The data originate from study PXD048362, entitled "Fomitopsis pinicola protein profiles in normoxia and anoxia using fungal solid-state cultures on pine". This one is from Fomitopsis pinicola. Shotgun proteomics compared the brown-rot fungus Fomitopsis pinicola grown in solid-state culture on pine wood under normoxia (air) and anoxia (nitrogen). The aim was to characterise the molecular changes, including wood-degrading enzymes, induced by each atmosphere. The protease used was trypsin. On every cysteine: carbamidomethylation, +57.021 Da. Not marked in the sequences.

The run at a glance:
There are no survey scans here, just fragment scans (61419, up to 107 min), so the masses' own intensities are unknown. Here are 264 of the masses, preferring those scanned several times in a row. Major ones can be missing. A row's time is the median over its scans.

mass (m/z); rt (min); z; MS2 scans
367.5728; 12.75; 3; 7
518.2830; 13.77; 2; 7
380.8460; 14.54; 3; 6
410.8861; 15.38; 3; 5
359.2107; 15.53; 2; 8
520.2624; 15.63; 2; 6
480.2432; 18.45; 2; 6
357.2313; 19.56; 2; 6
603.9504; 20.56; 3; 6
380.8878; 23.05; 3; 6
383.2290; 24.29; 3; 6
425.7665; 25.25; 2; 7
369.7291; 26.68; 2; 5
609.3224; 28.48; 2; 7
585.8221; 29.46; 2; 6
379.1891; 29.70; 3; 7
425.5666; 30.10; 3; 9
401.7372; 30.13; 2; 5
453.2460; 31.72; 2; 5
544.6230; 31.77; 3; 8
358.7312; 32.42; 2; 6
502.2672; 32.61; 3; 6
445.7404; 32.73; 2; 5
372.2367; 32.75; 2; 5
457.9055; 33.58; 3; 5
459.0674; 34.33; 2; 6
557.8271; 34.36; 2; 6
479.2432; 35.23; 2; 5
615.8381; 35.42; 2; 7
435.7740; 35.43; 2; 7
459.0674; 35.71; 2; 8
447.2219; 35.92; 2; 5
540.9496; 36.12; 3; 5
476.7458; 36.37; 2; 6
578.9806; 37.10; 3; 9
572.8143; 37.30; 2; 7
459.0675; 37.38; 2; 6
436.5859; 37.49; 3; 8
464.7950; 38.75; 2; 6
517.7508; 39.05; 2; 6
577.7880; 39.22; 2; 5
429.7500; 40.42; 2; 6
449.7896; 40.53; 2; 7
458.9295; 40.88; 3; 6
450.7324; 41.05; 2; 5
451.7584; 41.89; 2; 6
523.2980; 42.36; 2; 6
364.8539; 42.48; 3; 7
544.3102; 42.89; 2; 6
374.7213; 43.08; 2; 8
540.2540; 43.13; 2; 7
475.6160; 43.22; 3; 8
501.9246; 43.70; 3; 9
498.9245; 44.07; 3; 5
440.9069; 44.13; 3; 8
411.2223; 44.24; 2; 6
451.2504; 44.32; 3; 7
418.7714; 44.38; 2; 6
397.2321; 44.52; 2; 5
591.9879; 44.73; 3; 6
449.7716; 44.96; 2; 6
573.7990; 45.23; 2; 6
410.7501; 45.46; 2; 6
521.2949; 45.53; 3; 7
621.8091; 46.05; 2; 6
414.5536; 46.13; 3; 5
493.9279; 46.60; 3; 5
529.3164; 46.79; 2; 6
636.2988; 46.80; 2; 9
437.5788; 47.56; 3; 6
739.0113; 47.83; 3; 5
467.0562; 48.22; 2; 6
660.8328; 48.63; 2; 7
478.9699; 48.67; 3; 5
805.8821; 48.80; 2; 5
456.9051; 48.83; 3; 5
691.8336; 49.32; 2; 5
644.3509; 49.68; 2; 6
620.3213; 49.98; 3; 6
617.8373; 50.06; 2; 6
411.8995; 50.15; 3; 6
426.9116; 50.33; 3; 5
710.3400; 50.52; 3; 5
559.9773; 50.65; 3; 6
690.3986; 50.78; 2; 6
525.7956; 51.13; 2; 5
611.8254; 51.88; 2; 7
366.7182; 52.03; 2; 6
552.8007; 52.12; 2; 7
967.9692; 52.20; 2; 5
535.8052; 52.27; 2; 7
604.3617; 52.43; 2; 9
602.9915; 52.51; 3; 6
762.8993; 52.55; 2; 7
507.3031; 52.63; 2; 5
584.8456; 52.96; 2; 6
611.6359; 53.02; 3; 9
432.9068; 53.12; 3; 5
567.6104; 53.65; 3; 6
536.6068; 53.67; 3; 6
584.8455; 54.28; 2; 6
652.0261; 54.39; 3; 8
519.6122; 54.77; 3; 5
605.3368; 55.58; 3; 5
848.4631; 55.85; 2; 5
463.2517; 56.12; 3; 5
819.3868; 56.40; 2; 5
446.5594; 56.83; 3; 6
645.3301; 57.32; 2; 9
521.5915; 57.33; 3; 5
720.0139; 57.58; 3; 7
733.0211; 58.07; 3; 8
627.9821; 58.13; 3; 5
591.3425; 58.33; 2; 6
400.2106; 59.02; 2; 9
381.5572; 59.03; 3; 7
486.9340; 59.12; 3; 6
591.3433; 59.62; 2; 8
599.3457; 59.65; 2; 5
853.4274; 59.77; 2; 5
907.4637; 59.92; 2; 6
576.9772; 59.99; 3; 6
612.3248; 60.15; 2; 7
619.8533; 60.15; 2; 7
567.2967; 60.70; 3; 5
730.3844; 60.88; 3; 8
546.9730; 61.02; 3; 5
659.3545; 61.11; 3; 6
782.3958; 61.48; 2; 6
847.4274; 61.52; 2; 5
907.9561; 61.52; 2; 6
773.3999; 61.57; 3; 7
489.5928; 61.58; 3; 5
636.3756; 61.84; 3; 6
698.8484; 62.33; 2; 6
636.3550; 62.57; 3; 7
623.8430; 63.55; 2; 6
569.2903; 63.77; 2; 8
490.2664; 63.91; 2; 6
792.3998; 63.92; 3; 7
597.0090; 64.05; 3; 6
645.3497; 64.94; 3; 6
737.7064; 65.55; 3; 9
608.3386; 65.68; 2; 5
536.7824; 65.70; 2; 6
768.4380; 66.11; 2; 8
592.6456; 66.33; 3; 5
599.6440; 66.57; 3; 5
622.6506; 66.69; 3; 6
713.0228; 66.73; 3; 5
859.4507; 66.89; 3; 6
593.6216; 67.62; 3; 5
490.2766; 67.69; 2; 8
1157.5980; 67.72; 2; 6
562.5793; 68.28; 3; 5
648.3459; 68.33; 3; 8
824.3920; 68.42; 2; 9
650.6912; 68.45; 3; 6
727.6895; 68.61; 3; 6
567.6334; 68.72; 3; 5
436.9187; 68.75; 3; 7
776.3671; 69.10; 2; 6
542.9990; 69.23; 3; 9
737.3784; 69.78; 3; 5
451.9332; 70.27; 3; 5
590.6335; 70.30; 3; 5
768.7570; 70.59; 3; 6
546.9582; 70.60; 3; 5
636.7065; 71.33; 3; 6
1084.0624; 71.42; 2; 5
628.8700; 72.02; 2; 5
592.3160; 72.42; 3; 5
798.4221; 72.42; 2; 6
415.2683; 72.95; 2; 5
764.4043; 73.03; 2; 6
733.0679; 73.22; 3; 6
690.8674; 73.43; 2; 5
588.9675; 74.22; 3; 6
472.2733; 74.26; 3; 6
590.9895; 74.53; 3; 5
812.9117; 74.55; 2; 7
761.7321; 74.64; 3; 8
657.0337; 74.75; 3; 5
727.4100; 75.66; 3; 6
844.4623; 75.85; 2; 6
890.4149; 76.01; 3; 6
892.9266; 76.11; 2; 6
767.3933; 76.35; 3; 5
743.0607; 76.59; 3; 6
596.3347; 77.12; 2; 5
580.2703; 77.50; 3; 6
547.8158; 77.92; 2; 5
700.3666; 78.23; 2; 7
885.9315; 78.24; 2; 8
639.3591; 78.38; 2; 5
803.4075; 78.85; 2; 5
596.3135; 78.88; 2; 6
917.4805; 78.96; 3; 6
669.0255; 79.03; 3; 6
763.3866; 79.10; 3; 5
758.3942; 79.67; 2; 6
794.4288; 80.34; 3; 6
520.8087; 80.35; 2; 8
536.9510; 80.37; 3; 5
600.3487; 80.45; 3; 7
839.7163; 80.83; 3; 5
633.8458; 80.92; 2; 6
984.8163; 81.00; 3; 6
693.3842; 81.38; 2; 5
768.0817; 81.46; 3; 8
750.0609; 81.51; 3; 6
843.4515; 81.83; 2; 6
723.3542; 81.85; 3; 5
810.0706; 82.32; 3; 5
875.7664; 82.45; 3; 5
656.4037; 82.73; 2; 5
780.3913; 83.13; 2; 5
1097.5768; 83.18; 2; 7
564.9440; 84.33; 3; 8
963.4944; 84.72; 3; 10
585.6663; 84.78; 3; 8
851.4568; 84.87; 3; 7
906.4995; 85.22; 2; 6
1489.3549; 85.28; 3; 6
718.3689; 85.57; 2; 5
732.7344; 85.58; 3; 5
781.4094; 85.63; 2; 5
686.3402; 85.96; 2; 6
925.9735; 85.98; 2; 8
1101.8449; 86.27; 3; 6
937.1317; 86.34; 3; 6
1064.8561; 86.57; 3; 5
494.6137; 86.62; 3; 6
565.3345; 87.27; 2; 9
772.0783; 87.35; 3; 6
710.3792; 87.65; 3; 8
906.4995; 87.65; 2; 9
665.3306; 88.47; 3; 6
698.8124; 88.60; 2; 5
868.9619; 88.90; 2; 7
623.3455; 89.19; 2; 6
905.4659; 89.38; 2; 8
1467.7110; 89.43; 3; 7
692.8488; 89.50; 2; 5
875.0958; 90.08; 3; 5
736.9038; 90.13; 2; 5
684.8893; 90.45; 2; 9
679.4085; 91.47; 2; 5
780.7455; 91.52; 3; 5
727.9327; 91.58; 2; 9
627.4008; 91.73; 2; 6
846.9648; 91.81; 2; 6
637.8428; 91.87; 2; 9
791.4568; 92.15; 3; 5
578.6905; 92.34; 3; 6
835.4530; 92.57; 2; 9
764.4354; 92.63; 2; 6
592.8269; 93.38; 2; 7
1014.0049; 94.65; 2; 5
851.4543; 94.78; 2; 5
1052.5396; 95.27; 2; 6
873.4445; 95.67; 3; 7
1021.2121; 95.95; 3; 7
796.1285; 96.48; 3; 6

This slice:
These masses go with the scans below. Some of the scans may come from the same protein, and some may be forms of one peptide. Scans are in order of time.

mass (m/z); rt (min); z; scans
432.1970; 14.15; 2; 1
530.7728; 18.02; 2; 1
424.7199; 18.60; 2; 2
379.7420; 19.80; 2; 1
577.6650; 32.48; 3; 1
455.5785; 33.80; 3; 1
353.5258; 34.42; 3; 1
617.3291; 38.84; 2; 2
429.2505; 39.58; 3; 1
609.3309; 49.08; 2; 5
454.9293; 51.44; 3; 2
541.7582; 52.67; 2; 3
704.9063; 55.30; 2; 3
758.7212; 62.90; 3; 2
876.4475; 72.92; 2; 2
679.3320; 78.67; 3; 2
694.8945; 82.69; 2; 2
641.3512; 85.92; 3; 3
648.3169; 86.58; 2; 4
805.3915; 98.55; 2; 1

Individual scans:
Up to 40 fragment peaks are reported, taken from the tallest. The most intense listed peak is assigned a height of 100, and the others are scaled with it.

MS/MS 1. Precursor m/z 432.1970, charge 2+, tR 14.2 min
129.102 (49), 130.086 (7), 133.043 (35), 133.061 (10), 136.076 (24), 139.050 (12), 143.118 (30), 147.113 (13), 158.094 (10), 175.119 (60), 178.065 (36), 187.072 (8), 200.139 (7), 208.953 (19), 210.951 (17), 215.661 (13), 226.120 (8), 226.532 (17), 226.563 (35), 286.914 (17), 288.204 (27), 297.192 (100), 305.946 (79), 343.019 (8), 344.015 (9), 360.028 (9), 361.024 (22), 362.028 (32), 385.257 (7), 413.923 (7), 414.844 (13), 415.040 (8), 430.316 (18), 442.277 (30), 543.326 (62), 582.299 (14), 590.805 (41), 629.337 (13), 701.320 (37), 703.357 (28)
Putative IDs:
1) CCTGPIR (confidence 99%)
Fragment ions:
y1: 175.119
y2: 288.204
y3: 385.257
y4: 442.277
y5: 543.326
y6: 703.357
y1-NH3: 158.094
a1: 133.043

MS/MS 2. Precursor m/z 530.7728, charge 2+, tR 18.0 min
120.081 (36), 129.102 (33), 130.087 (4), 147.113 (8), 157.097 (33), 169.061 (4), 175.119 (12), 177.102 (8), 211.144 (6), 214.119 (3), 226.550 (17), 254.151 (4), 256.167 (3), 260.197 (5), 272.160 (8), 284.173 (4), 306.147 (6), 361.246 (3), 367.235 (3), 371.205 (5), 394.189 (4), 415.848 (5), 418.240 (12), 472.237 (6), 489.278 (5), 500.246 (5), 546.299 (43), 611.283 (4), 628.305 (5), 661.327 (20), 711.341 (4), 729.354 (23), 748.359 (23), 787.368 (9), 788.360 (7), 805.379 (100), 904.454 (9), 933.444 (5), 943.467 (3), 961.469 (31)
Putative IDs:
1) VGVGSDGAGSVR (confidence 99%)
Fragment ions:
y1: 175.119
y4: 418.240
y5: 489.278
y6: 546.299
y7: 661.327
y8: 748.359
y9: 805.379
y10: 904.454
y11: 961.469
b2: 157.097
b3: 256.167
y9-NH3: 788.360
y9-H2O++: 394.189
y11-H2O: 943.467
y11-H2O++: 472.237
a2: 129.102
internal-GVG: 214.119

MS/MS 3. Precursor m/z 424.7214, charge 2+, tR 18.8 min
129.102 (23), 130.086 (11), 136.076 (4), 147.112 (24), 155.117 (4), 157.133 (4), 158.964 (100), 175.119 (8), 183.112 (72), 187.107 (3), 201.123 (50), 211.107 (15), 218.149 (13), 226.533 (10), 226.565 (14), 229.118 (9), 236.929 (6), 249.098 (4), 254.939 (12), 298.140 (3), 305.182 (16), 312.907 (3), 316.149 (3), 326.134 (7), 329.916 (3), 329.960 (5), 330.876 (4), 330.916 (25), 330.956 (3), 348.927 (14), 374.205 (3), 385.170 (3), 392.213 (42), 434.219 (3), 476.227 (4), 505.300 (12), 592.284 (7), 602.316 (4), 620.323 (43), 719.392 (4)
Putative IDs:
1) EVDLSSAK (confidence 99%)
Fragment ions:
y1: 147.112
y2: 218.149
y3: 305.182
y4: 392.213
y5: 505.300
y6: 620.323
y7: 719.392
b2: 229.118
y1-H2O: 129.102
y1-NH3: 130.086
y4-H2O: 374.205
y6-H2O: 602.316
b2-H2O: 211.107
b3-H2O: 326.134
a2: 201.123
a3: 316.149

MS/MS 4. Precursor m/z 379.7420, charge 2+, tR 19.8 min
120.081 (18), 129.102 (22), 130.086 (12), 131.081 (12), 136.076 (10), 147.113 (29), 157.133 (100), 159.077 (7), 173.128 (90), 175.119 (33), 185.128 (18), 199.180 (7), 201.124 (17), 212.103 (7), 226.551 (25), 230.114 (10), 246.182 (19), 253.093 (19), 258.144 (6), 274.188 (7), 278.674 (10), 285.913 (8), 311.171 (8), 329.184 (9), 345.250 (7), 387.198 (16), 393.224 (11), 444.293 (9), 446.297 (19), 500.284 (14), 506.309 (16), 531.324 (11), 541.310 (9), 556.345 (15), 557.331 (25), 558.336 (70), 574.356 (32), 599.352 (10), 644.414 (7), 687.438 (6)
Putative IDs:
1) ALQTVVK (confidence 98%)
Fragment ions:
y1: 147.113
y2: 246.182
y3: 345.250
y4: 446.297
y5: 574.356
y6: 687.438
b2: 185.128
y1-H2O: 129.102
y1-NH3: 130.086
y5-H2O: 556.345
y5-NH3: 557.331
y5-H2O++: 278.674
a2: 157.133
internal-QTV-H2O: 311.171
internal-QTV: 329.184

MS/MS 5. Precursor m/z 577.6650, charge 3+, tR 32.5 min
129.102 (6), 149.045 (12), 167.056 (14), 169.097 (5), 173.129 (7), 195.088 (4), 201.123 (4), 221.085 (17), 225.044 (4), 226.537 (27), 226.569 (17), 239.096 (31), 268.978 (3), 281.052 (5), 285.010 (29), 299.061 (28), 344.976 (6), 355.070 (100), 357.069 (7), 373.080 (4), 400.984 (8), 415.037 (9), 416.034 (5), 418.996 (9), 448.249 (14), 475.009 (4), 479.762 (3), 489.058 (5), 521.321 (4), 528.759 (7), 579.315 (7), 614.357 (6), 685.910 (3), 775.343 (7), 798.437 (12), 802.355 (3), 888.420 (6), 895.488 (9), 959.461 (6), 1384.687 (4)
Putative IDs:
1) GHKVVTITPPSPAEGLK (confidence 90%)
Fragment ions:
y6: 614.357
y8: 798.437
y9: 895.488
y9++: 448.249
b2: 195.088
b5: 521.321
y1-H2O: 129.102

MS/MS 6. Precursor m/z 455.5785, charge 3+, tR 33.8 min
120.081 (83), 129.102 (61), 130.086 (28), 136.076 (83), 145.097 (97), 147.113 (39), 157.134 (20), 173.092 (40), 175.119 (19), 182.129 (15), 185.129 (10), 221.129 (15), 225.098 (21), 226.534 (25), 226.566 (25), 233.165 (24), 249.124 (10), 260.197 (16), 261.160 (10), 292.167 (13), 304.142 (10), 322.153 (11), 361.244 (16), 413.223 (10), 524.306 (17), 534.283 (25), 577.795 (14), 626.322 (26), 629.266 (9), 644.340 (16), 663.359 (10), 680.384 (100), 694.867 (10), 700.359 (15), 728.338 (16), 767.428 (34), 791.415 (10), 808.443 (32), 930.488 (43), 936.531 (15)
Putative IDs:
1) LPSHYSGVYTIK (confidence 99%)
Fragment ions:
y1: 147.113
y2: 260.197
y3: 361.244
y4: 524.306
y7: 767.428
y8: 930.488
y9++: 534.283
y10++: 577.795
y11++: 626.322
y1-H2O: 129.102
y1-NH3: 130.086
internal-SH: 225.098
internal-PSH-H2O: 304.142
internal-PSH: 322.153
internal-PSHYSG: 629.266
imm(Y): 136.076

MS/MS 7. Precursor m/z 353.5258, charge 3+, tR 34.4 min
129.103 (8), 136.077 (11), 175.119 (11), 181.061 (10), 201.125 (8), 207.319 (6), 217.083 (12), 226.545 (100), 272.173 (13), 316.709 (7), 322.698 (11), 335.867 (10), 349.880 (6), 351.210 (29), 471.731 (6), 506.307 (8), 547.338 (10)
Putative IDs:
1) DELGPFKPR (confidence 99%)
Fragment ions:
y1: 175.119
y2: 272.173
y4: 547.338
y5++: 322.698
y6++: 351.210
a2: 217.083

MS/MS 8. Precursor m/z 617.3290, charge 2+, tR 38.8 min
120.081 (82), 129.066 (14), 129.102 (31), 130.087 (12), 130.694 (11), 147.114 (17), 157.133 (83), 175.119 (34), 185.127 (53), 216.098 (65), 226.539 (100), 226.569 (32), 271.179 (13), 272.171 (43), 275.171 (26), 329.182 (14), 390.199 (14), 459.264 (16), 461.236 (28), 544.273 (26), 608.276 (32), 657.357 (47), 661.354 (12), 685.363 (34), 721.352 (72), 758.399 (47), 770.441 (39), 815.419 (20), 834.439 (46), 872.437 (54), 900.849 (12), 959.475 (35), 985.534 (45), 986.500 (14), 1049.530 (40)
Putative IDs:
1) LASQLLM(+15.99)ADGAK (confidence 85%)
2) IASQLLM(+15.99)ADGAK (confidence 15%)
I/L variants: identical fragment masses.
Fragment ions under the best match:
y1: 147.114
y3: 275.171
y4: 390.199
y5: 461.236
y6: 608.276
y7: 721.352
y8: 834.439
y10: 1049.530
b2: 185.127
b9: 959.475
y1-H2O: 129.102
y1-NH3: 130.087
y6-CH4SO: 544.273
y7-CH4SO: 657.357
y8-CH4SO: 770.441
y10-CH4SO: 985.534
a2: 157.133
internal-SQL: 329.182

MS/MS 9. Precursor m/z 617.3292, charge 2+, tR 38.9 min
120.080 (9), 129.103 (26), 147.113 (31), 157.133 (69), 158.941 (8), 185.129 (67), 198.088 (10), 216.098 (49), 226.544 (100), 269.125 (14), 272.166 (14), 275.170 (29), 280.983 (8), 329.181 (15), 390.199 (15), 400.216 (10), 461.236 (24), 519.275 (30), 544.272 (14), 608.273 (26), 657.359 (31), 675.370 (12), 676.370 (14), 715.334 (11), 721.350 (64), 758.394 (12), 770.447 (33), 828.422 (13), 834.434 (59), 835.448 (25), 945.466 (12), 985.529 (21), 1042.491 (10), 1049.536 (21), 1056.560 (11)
The same precursor as scan 8 and at about the same time. Shared peaks include that scan's y1, y3, y4, y5, y6, y7, y8 and y10.
Putative IDs:
1) LASQLLM(+15.99)ADGAK (confidence 85%)
2) IASQLLM(+15.99)ADGAK (confidence 15%)
I/L variants: identical fragment masses.
Fragment ions under the best match:
y1: 147.113
y3: 275.170
y4: 390.199
y5: 461.236
y6: 608.273
y7: 721.350
y8: 834.434
y10: 1049.536
b2: 185.129
b4: 400.216
y1-H2O: 129.103
y6-CH4SO: 544.272
y7-CH4SO: 657.359
y8-CH4SO: 770.447
y9-NH3: 945.466
y10-CH4SO: 985.529
a2: 157.133
internal-SQ-H2O: 198.088
internal-SQ: 216.098
internal-SQL: 329.181
Probable co-eluting peptide: ESARPSSLETIGVPSTSK/3 at m/z 615.99, with y5 519.275, y7 675.370, b7 715.334, b8 828.422

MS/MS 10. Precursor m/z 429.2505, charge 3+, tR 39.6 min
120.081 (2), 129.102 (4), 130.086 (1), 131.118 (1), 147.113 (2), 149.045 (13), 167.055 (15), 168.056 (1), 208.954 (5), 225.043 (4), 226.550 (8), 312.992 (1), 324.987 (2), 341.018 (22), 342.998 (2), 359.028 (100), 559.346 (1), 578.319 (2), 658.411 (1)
Putative IDs:
1) LQEEKVLEGLK (confidence 85%)
Fragment ions:
y1: 147.113
y5: 559.346
y6: 658.411
y1-H2O: 129.102
y1-NH3: 130.086
y10-NH3++: 578.319

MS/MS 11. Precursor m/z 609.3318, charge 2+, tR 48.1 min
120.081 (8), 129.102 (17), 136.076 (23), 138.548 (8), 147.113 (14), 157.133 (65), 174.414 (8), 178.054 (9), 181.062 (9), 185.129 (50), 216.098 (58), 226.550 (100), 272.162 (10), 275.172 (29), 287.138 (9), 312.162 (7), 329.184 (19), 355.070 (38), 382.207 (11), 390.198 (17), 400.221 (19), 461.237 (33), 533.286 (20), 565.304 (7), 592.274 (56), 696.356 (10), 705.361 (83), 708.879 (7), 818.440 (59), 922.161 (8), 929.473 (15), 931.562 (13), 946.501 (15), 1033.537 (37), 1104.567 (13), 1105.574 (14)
Against scan 8, the neutral mass is about 15.99 Da lighter. The peaks in common include scan 8's b2, y1, y3, y4 and y5. Moved by the same mass: scan 8's y6 to 592.274, y7 to 705.361, y8 to 818.440, y10 to 1033.537.
Putative IDs:
1) LASQLLMADGAK (confidence 85%)
2) IASQLLMADGAK (confidence 15%)
I/L variants: identical fragment masses.
Fragment ions under the best match:
y1: 147.113
y3: 275.172
y4: 390.198
y5: 461.237
y6: 592.274
y7: 705.361
y8: 818.440
y9: 946.501
y10: 1033.537
y11: 1104.567
b2: 185.129
b3: 272.162
b4: 400.221
y1-H2O: 129.102
y9-NH3: 929.473
b4-H2O: 382.207
a2: 157.133
internal-SQ: 216.098
internal-ASQ: 287.138
internal-SQL: 329.184
y11 iso1: 1105.574

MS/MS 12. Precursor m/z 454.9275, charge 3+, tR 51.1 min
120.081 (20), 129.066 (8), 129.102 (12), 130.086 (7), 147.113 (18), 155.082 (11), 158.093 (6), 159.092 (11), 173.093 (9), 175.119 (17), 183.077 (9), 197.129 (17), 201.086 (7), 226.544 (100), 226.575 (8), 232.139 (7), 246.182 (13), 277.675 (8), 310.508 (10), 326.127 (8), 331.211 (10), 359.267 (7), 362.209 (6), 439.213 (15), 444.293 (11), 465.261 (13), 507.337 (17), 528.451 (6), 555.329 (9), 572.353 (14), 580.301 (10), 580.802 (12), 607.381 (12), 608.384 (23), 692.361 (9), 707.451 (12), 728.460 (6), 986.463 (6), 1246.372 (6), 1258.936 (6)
Putative IDs:
1) MHGLPVGVQIVGR (confidence 99%)
Fragment ions:
y1: 175.119
y2: 232.139
y3: 331.211
y4: 444.293
y5: 572.353
b3: 326.127
b4: 439.213
b7: 692.361
y1-NH3: 158.093
y5-NH3: 555.329

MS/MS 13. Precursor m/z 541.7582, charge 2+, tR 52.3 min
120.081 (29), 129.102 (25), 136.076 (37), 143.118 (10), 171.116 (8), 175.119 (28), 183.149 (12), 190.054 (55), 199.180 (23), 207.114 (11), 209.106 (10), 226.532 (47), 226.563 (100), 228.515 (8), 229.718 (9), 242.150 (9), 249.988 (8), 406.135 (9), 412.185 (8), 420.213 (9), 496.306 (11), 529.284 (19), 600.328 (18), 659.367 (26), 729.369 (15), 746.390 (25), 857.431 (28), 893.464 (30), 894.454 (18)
Putative IDs:
1) (+42.01)-M(+15.99)FSYLAHR (confidence 99%)
Fragment ions:
y1: 175.119
y4: 496.306
y5: 659.367
y6: 746.390
y7: 893.464
b1: 190.054
y6-NH3: 729.369
b3-H2O: 406.135
imm(F): 120.081
imm(Y): 136.076

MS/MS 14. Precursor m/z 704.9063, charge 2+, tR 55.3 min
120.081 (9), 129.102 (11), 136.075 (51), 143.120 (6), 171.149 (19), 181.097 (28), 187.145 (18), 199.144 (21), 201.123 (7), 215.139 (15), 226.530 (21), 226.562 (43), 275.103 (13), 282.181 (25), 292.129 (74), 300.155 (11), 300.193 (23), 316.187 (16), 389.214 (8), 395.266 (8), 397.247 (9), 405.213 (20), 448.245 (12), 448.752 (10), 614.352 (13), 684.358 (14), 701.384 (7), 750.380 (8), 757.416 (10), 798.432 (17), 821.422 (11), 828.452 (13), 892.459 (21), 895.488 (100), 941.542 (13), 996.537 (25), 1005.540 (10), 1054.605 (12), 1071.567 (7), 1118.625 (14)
Relative to scan 5, this peptide measures about 322.18 Da lighter. Recurring here: that scan's y6, y8, y9 and y9++. Moved by the same mass: that scan's b5 to 199.144 (b2 here).
Putative IDs:
1) VVTITPPSPAEGLK (confidence 99%)
Fragment ions:
y6: 614.352
y7: 701.384
y8: 798.432
y9: 895.488
y9++: 448.245
y10: 996.537
b2: 199.144
b3: 300.193
y1-H2O: 129.102
y7-NH3: 684.358
b3-H2O: 282.181
b4-H2O: 395.266
a2: 171.149
internal-EGL: 300.155
internal-TIT: 316.187
Probable co-eluting peptide: YQLIAATM(+15.99)LGQGK/2 at m/z 705.38, with b2 292.129, y4 389.214, b3 405.213, y7 750.380, y8 821.422, y9 892.459, y10 1005.540, y11 1118.625

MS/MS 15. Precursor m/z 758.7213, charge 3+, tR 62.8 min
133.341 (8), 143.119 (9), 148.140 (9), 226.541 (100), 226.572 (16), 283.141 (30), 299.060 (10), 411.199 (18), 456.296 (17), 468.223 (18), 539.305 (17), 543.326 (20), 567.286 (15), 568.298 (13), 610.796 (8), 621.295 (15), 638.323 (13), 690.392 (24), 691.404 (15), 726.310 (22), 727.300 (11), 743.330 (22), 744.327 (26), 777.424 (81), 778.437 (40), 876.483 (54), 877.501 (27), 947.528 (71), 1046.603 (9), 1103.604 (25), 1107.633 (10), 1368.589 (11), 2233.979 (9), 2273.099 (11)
Putative IDs:
1) SGNTNTSVPGQQGVAVSFSPIAR (confidence 90%)
Fragment ions:
y4: 456.296
y5: 543.326
y6: 690.392
y7: 777.424
y8: 876.483
y9: 947.528
y10: 1046.603
y11: 1103.604
b8-H2O: 743.330
b8-NH3: 744.327
internal-PGQ: 283.141
internal-PGQQ: 411.199
internal-PGQQGV: 567.286

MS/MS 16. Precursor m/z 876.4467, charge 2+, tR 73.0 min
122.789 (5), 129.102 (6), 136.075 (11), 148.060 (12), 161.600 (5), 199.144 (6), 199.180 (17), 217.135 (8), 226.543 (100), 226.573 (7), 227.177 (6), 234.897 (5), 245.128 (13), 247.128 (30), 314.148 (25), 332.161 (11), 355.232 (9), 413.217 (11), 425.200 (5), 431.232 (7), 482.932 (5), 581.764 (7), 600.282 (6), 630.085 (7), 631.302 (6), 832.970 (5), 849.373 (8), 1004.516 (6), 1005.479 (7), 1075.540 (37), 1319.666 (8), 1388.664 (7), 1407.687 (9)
Putative IDs:
1) LLQEDGKGYAPFSVVE (confidence 90%)
Fragment ions:
y1: 148.060
y2: 247.128
b2: 227.177
b3: 355.232
b9: 1004.516
b10: 1075.540
b12: 1319.666
b13-H2O: 1388.664
a2: 199.180
internal-YAP: 332.161
internal-PFSV: 431.232
imm(Y): 136.075

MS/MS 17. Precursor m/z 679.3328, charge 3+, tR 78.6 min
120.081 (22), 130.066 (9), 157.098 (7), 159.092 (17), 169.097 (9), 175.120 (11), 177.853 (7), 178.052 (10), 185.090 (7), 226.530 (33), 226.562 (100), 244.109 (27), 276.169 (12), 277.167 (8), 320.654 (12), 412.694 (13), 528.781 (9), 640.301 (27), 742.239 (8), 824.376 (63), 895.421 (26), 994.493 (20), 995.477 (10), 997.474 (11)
Putative IDs:
1) WGILWDDGVVAPSPACHR (confidence 90%)
Fragment ions:
y1: 175.120
y5: 640.301
y5++: 320.654
y7++: 412.694
y8: 895.421
y9: 994.493
b2: 244.109
internal-GV: 157.098
internal-AP: 169.097
imm(W): 159.092

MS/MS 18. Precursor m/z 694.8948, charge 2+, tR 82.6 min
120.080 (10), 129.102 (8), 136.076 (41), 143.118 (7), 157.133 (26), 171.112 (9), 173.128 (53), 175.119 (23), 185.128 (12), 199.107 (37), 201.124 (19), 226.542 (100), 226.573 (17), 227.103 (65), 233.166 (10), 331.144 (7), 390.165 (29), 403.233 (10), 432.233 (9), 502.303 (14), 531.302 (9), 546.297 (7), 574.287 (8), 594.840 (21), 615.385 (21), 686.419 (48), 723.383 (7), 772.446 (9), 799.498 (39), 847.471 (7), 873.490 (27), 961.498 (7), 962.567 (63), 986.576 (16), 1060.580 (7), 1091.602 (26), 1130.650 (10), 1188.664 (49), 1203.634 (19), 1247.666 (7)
Putative IDs:
1) TVPEYLALVVER (confidence 99%)
Fragment ions:
y1: 175.119
y3: 403.233
y4: 502.303
y5: 615.385
y6: 686.419
y7: 799.498
y8: 962.567
y9: 1091.602
y10: 1188.664
y10++: 594.840
b2: 201.124
a2: 173.128
internal-LA-CO: 157.133
internal-LA: 185.128
internal-PE-CO: 199.107
internal-PE: 227.103
internal-PEY: 390.165
internal-PEYLA: 574.287
imm(Y): 136.076

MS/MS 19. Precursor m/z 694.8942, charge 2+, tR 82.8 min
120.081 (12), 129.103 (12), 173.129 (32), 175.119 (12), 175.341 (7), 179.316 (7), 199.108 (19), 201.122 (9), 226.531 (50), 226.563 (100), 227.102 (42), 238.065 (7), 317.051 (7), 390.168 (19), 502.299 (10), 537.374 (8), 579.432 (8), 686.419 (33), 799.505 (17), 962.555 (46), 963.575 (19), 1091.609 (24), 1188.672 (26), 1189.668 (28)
The same precursor as scan 18 and at about the same time. Shared peaks include that scan's b2, y1, y4, y6, y7, y9 and y10.
Putative IDs:
1) TVPEYLALVVER (confidence 99%)
Fragment ions:
y1: 175.119
y4: 502.299
y6: 686.419
y7: 799.505
y9: 1091.609
y10: 1188.672
b2: 201.122
a2: 173.129
internal-PEY: 390.168
y10 iso1: 1189.668

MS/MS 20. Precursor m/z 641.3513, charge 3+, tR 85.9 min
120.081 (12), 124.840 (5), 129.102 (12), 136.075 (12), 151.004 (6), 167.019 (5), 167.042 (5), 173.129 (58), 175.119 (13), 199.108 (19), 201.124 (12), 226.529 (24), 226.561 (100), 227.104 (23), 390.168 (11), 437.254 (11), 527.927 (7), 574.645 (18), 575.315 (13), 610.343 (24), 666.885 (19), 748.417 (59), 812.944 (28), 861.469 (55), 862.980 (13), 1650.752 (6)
Relative to scan 18, the neutral mass is about 533.26 Da heavier. Recurring here: that scan's b2 and y1. Shifted by that mass, divided by the ion's charge: that scan's y10++ to 861.469 (y14++ here).
Putative IDs:
1) TVPEYLALVVERDVYR (confidence 90%)
Fragment ions:
y1: 175.119
y3: 437.254
y10++: 610.343
y11++: 666.885
y12++: 748.417
y13++: 812.944
y14++: 861.469
y14+++: 574.645
b2: 201.124
a2: 173.129
internal-PE-CO: 199.108
internal-PE: 227.104
internal-PEY: 390.168
imm(Y): 136.075

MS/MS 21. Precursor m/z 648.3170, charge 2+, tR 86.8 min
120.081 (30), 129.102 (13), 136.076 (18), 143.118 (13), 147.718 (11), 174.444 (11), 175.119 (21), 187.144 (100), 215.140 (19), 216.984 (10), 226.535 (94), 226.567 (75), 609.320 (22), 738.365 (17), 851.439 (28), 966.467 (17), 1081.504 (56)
Putative IDs:
1) TLDDLETFWR (confidence 99%)
Fragment ions:
y1: 175.119
y4: 609.320
y5: 738.365
y6: 851.439
y7: 966.467
y8: 1081.504
b2: 215.140
a2: 187.144
imm(F): 120.081

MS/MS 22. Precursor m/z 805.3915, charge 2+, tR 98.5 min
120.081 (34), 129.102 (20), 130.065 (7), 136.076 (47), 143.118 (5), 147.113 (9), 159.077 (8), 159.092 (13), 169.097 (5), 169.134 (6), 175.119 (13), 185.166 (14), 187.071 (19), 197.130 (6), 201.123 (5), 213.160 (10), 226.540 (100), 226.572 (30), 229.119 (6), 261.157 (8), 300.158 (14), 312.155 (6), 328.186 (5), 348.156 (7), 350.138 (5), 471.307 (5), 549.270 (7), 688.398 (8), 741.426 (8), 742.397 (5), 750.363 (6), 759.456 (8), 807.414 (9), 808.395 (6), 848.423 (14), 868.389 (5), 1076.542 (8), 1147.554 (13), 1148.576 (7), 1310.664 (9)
Putative IDs:
1) DALYADLVEAWSEK (confidence 99%)
Fragment ions:
y1: 147.113
y4: 549.270
y7: 848.423
y9: 1076.542
y10: 1147.554
b2: 187.071
b3: 300.158
y1-H2O: 129.102
a2: 159.077
internal-DLV: 328.186
internal-YAD: 350.138
imm(Y): 136.076
imm(W): 159.092

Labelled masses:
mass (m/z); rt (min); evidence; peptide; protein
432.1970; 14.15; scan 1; CCTGPIR; amidase (S8F3P8)
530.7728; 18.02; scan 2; VGVGSDGAGSVR; amidase (S8F3P8)
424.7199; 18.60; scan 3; EVDLSSAK; amidase (S8F3P8)
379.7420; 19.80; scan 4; ALQTVVK; amidase (S8F3P8)
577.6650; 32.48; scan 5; GHKVVTITPPSPAEGLK; amidase (S8F3P8)
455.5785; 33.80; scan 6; LPSHYSGVYTIK; amidase (S8F3P8)
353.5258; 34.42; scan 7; DELGPFKPR; amidase (S8F3P8)
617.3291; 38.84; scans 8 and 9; LASQLLM(+15.99)ADGAK; amidase (S8F3P8)
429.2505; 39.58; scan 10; LQEEKVLEGLK; amidase (S8F3P8)
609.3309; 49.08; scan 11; LASQLLMADGAK; amidase (S8F3P8)
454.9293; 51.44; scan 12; MHGLPVGVQIVGR; amidase (S8F3P8)
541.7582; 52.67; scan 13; (+42.01)-M(+15.99)FSYLAHR; amidase (S8F3P8)
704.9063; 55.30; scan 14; VVTITPPSPAEGLK; amidase (S8F3P8)
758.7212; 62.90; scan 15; SGNTNTSVPGQQGVAVSFSPIAR; amidase (S8F3P8)
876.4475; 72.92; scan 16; LLQEDGKGYAPFSVVE; amidase (S8F3P8)
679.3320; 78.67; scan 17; WGILWDDGVVAPSPACHR; amidase (S8F3P8)
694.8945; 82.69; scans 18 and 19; TVPEYLALVVER; amidase (S8F3P8)
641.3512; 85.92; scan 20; TVPEYLALVVERDVYR; amidase (S8F3P8)
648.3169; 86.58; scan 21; TLDDLETFWR; amidase (S8F3P8)
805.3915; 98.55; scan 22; DALYADLVEAWSEK; amidase (S8F3P8)

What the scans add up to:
- Scans 1, 2, 3, 4, 5, 6, 7, 8, 9, 10, 11, 12, 13, 14, 15, 16, 17, 18, 19, 20, 21 and 22: 19 peptides of amidase (FOMPIDRAFT_1135903, S8F3P8, Fomitopsis schrenkii). These scans cover residues 1-8, 198-221, 230-262, 283-290, 294-318, 324-359, 395-424, 487-495, 511-523, 525-535 and 540-555 of its 555 residues.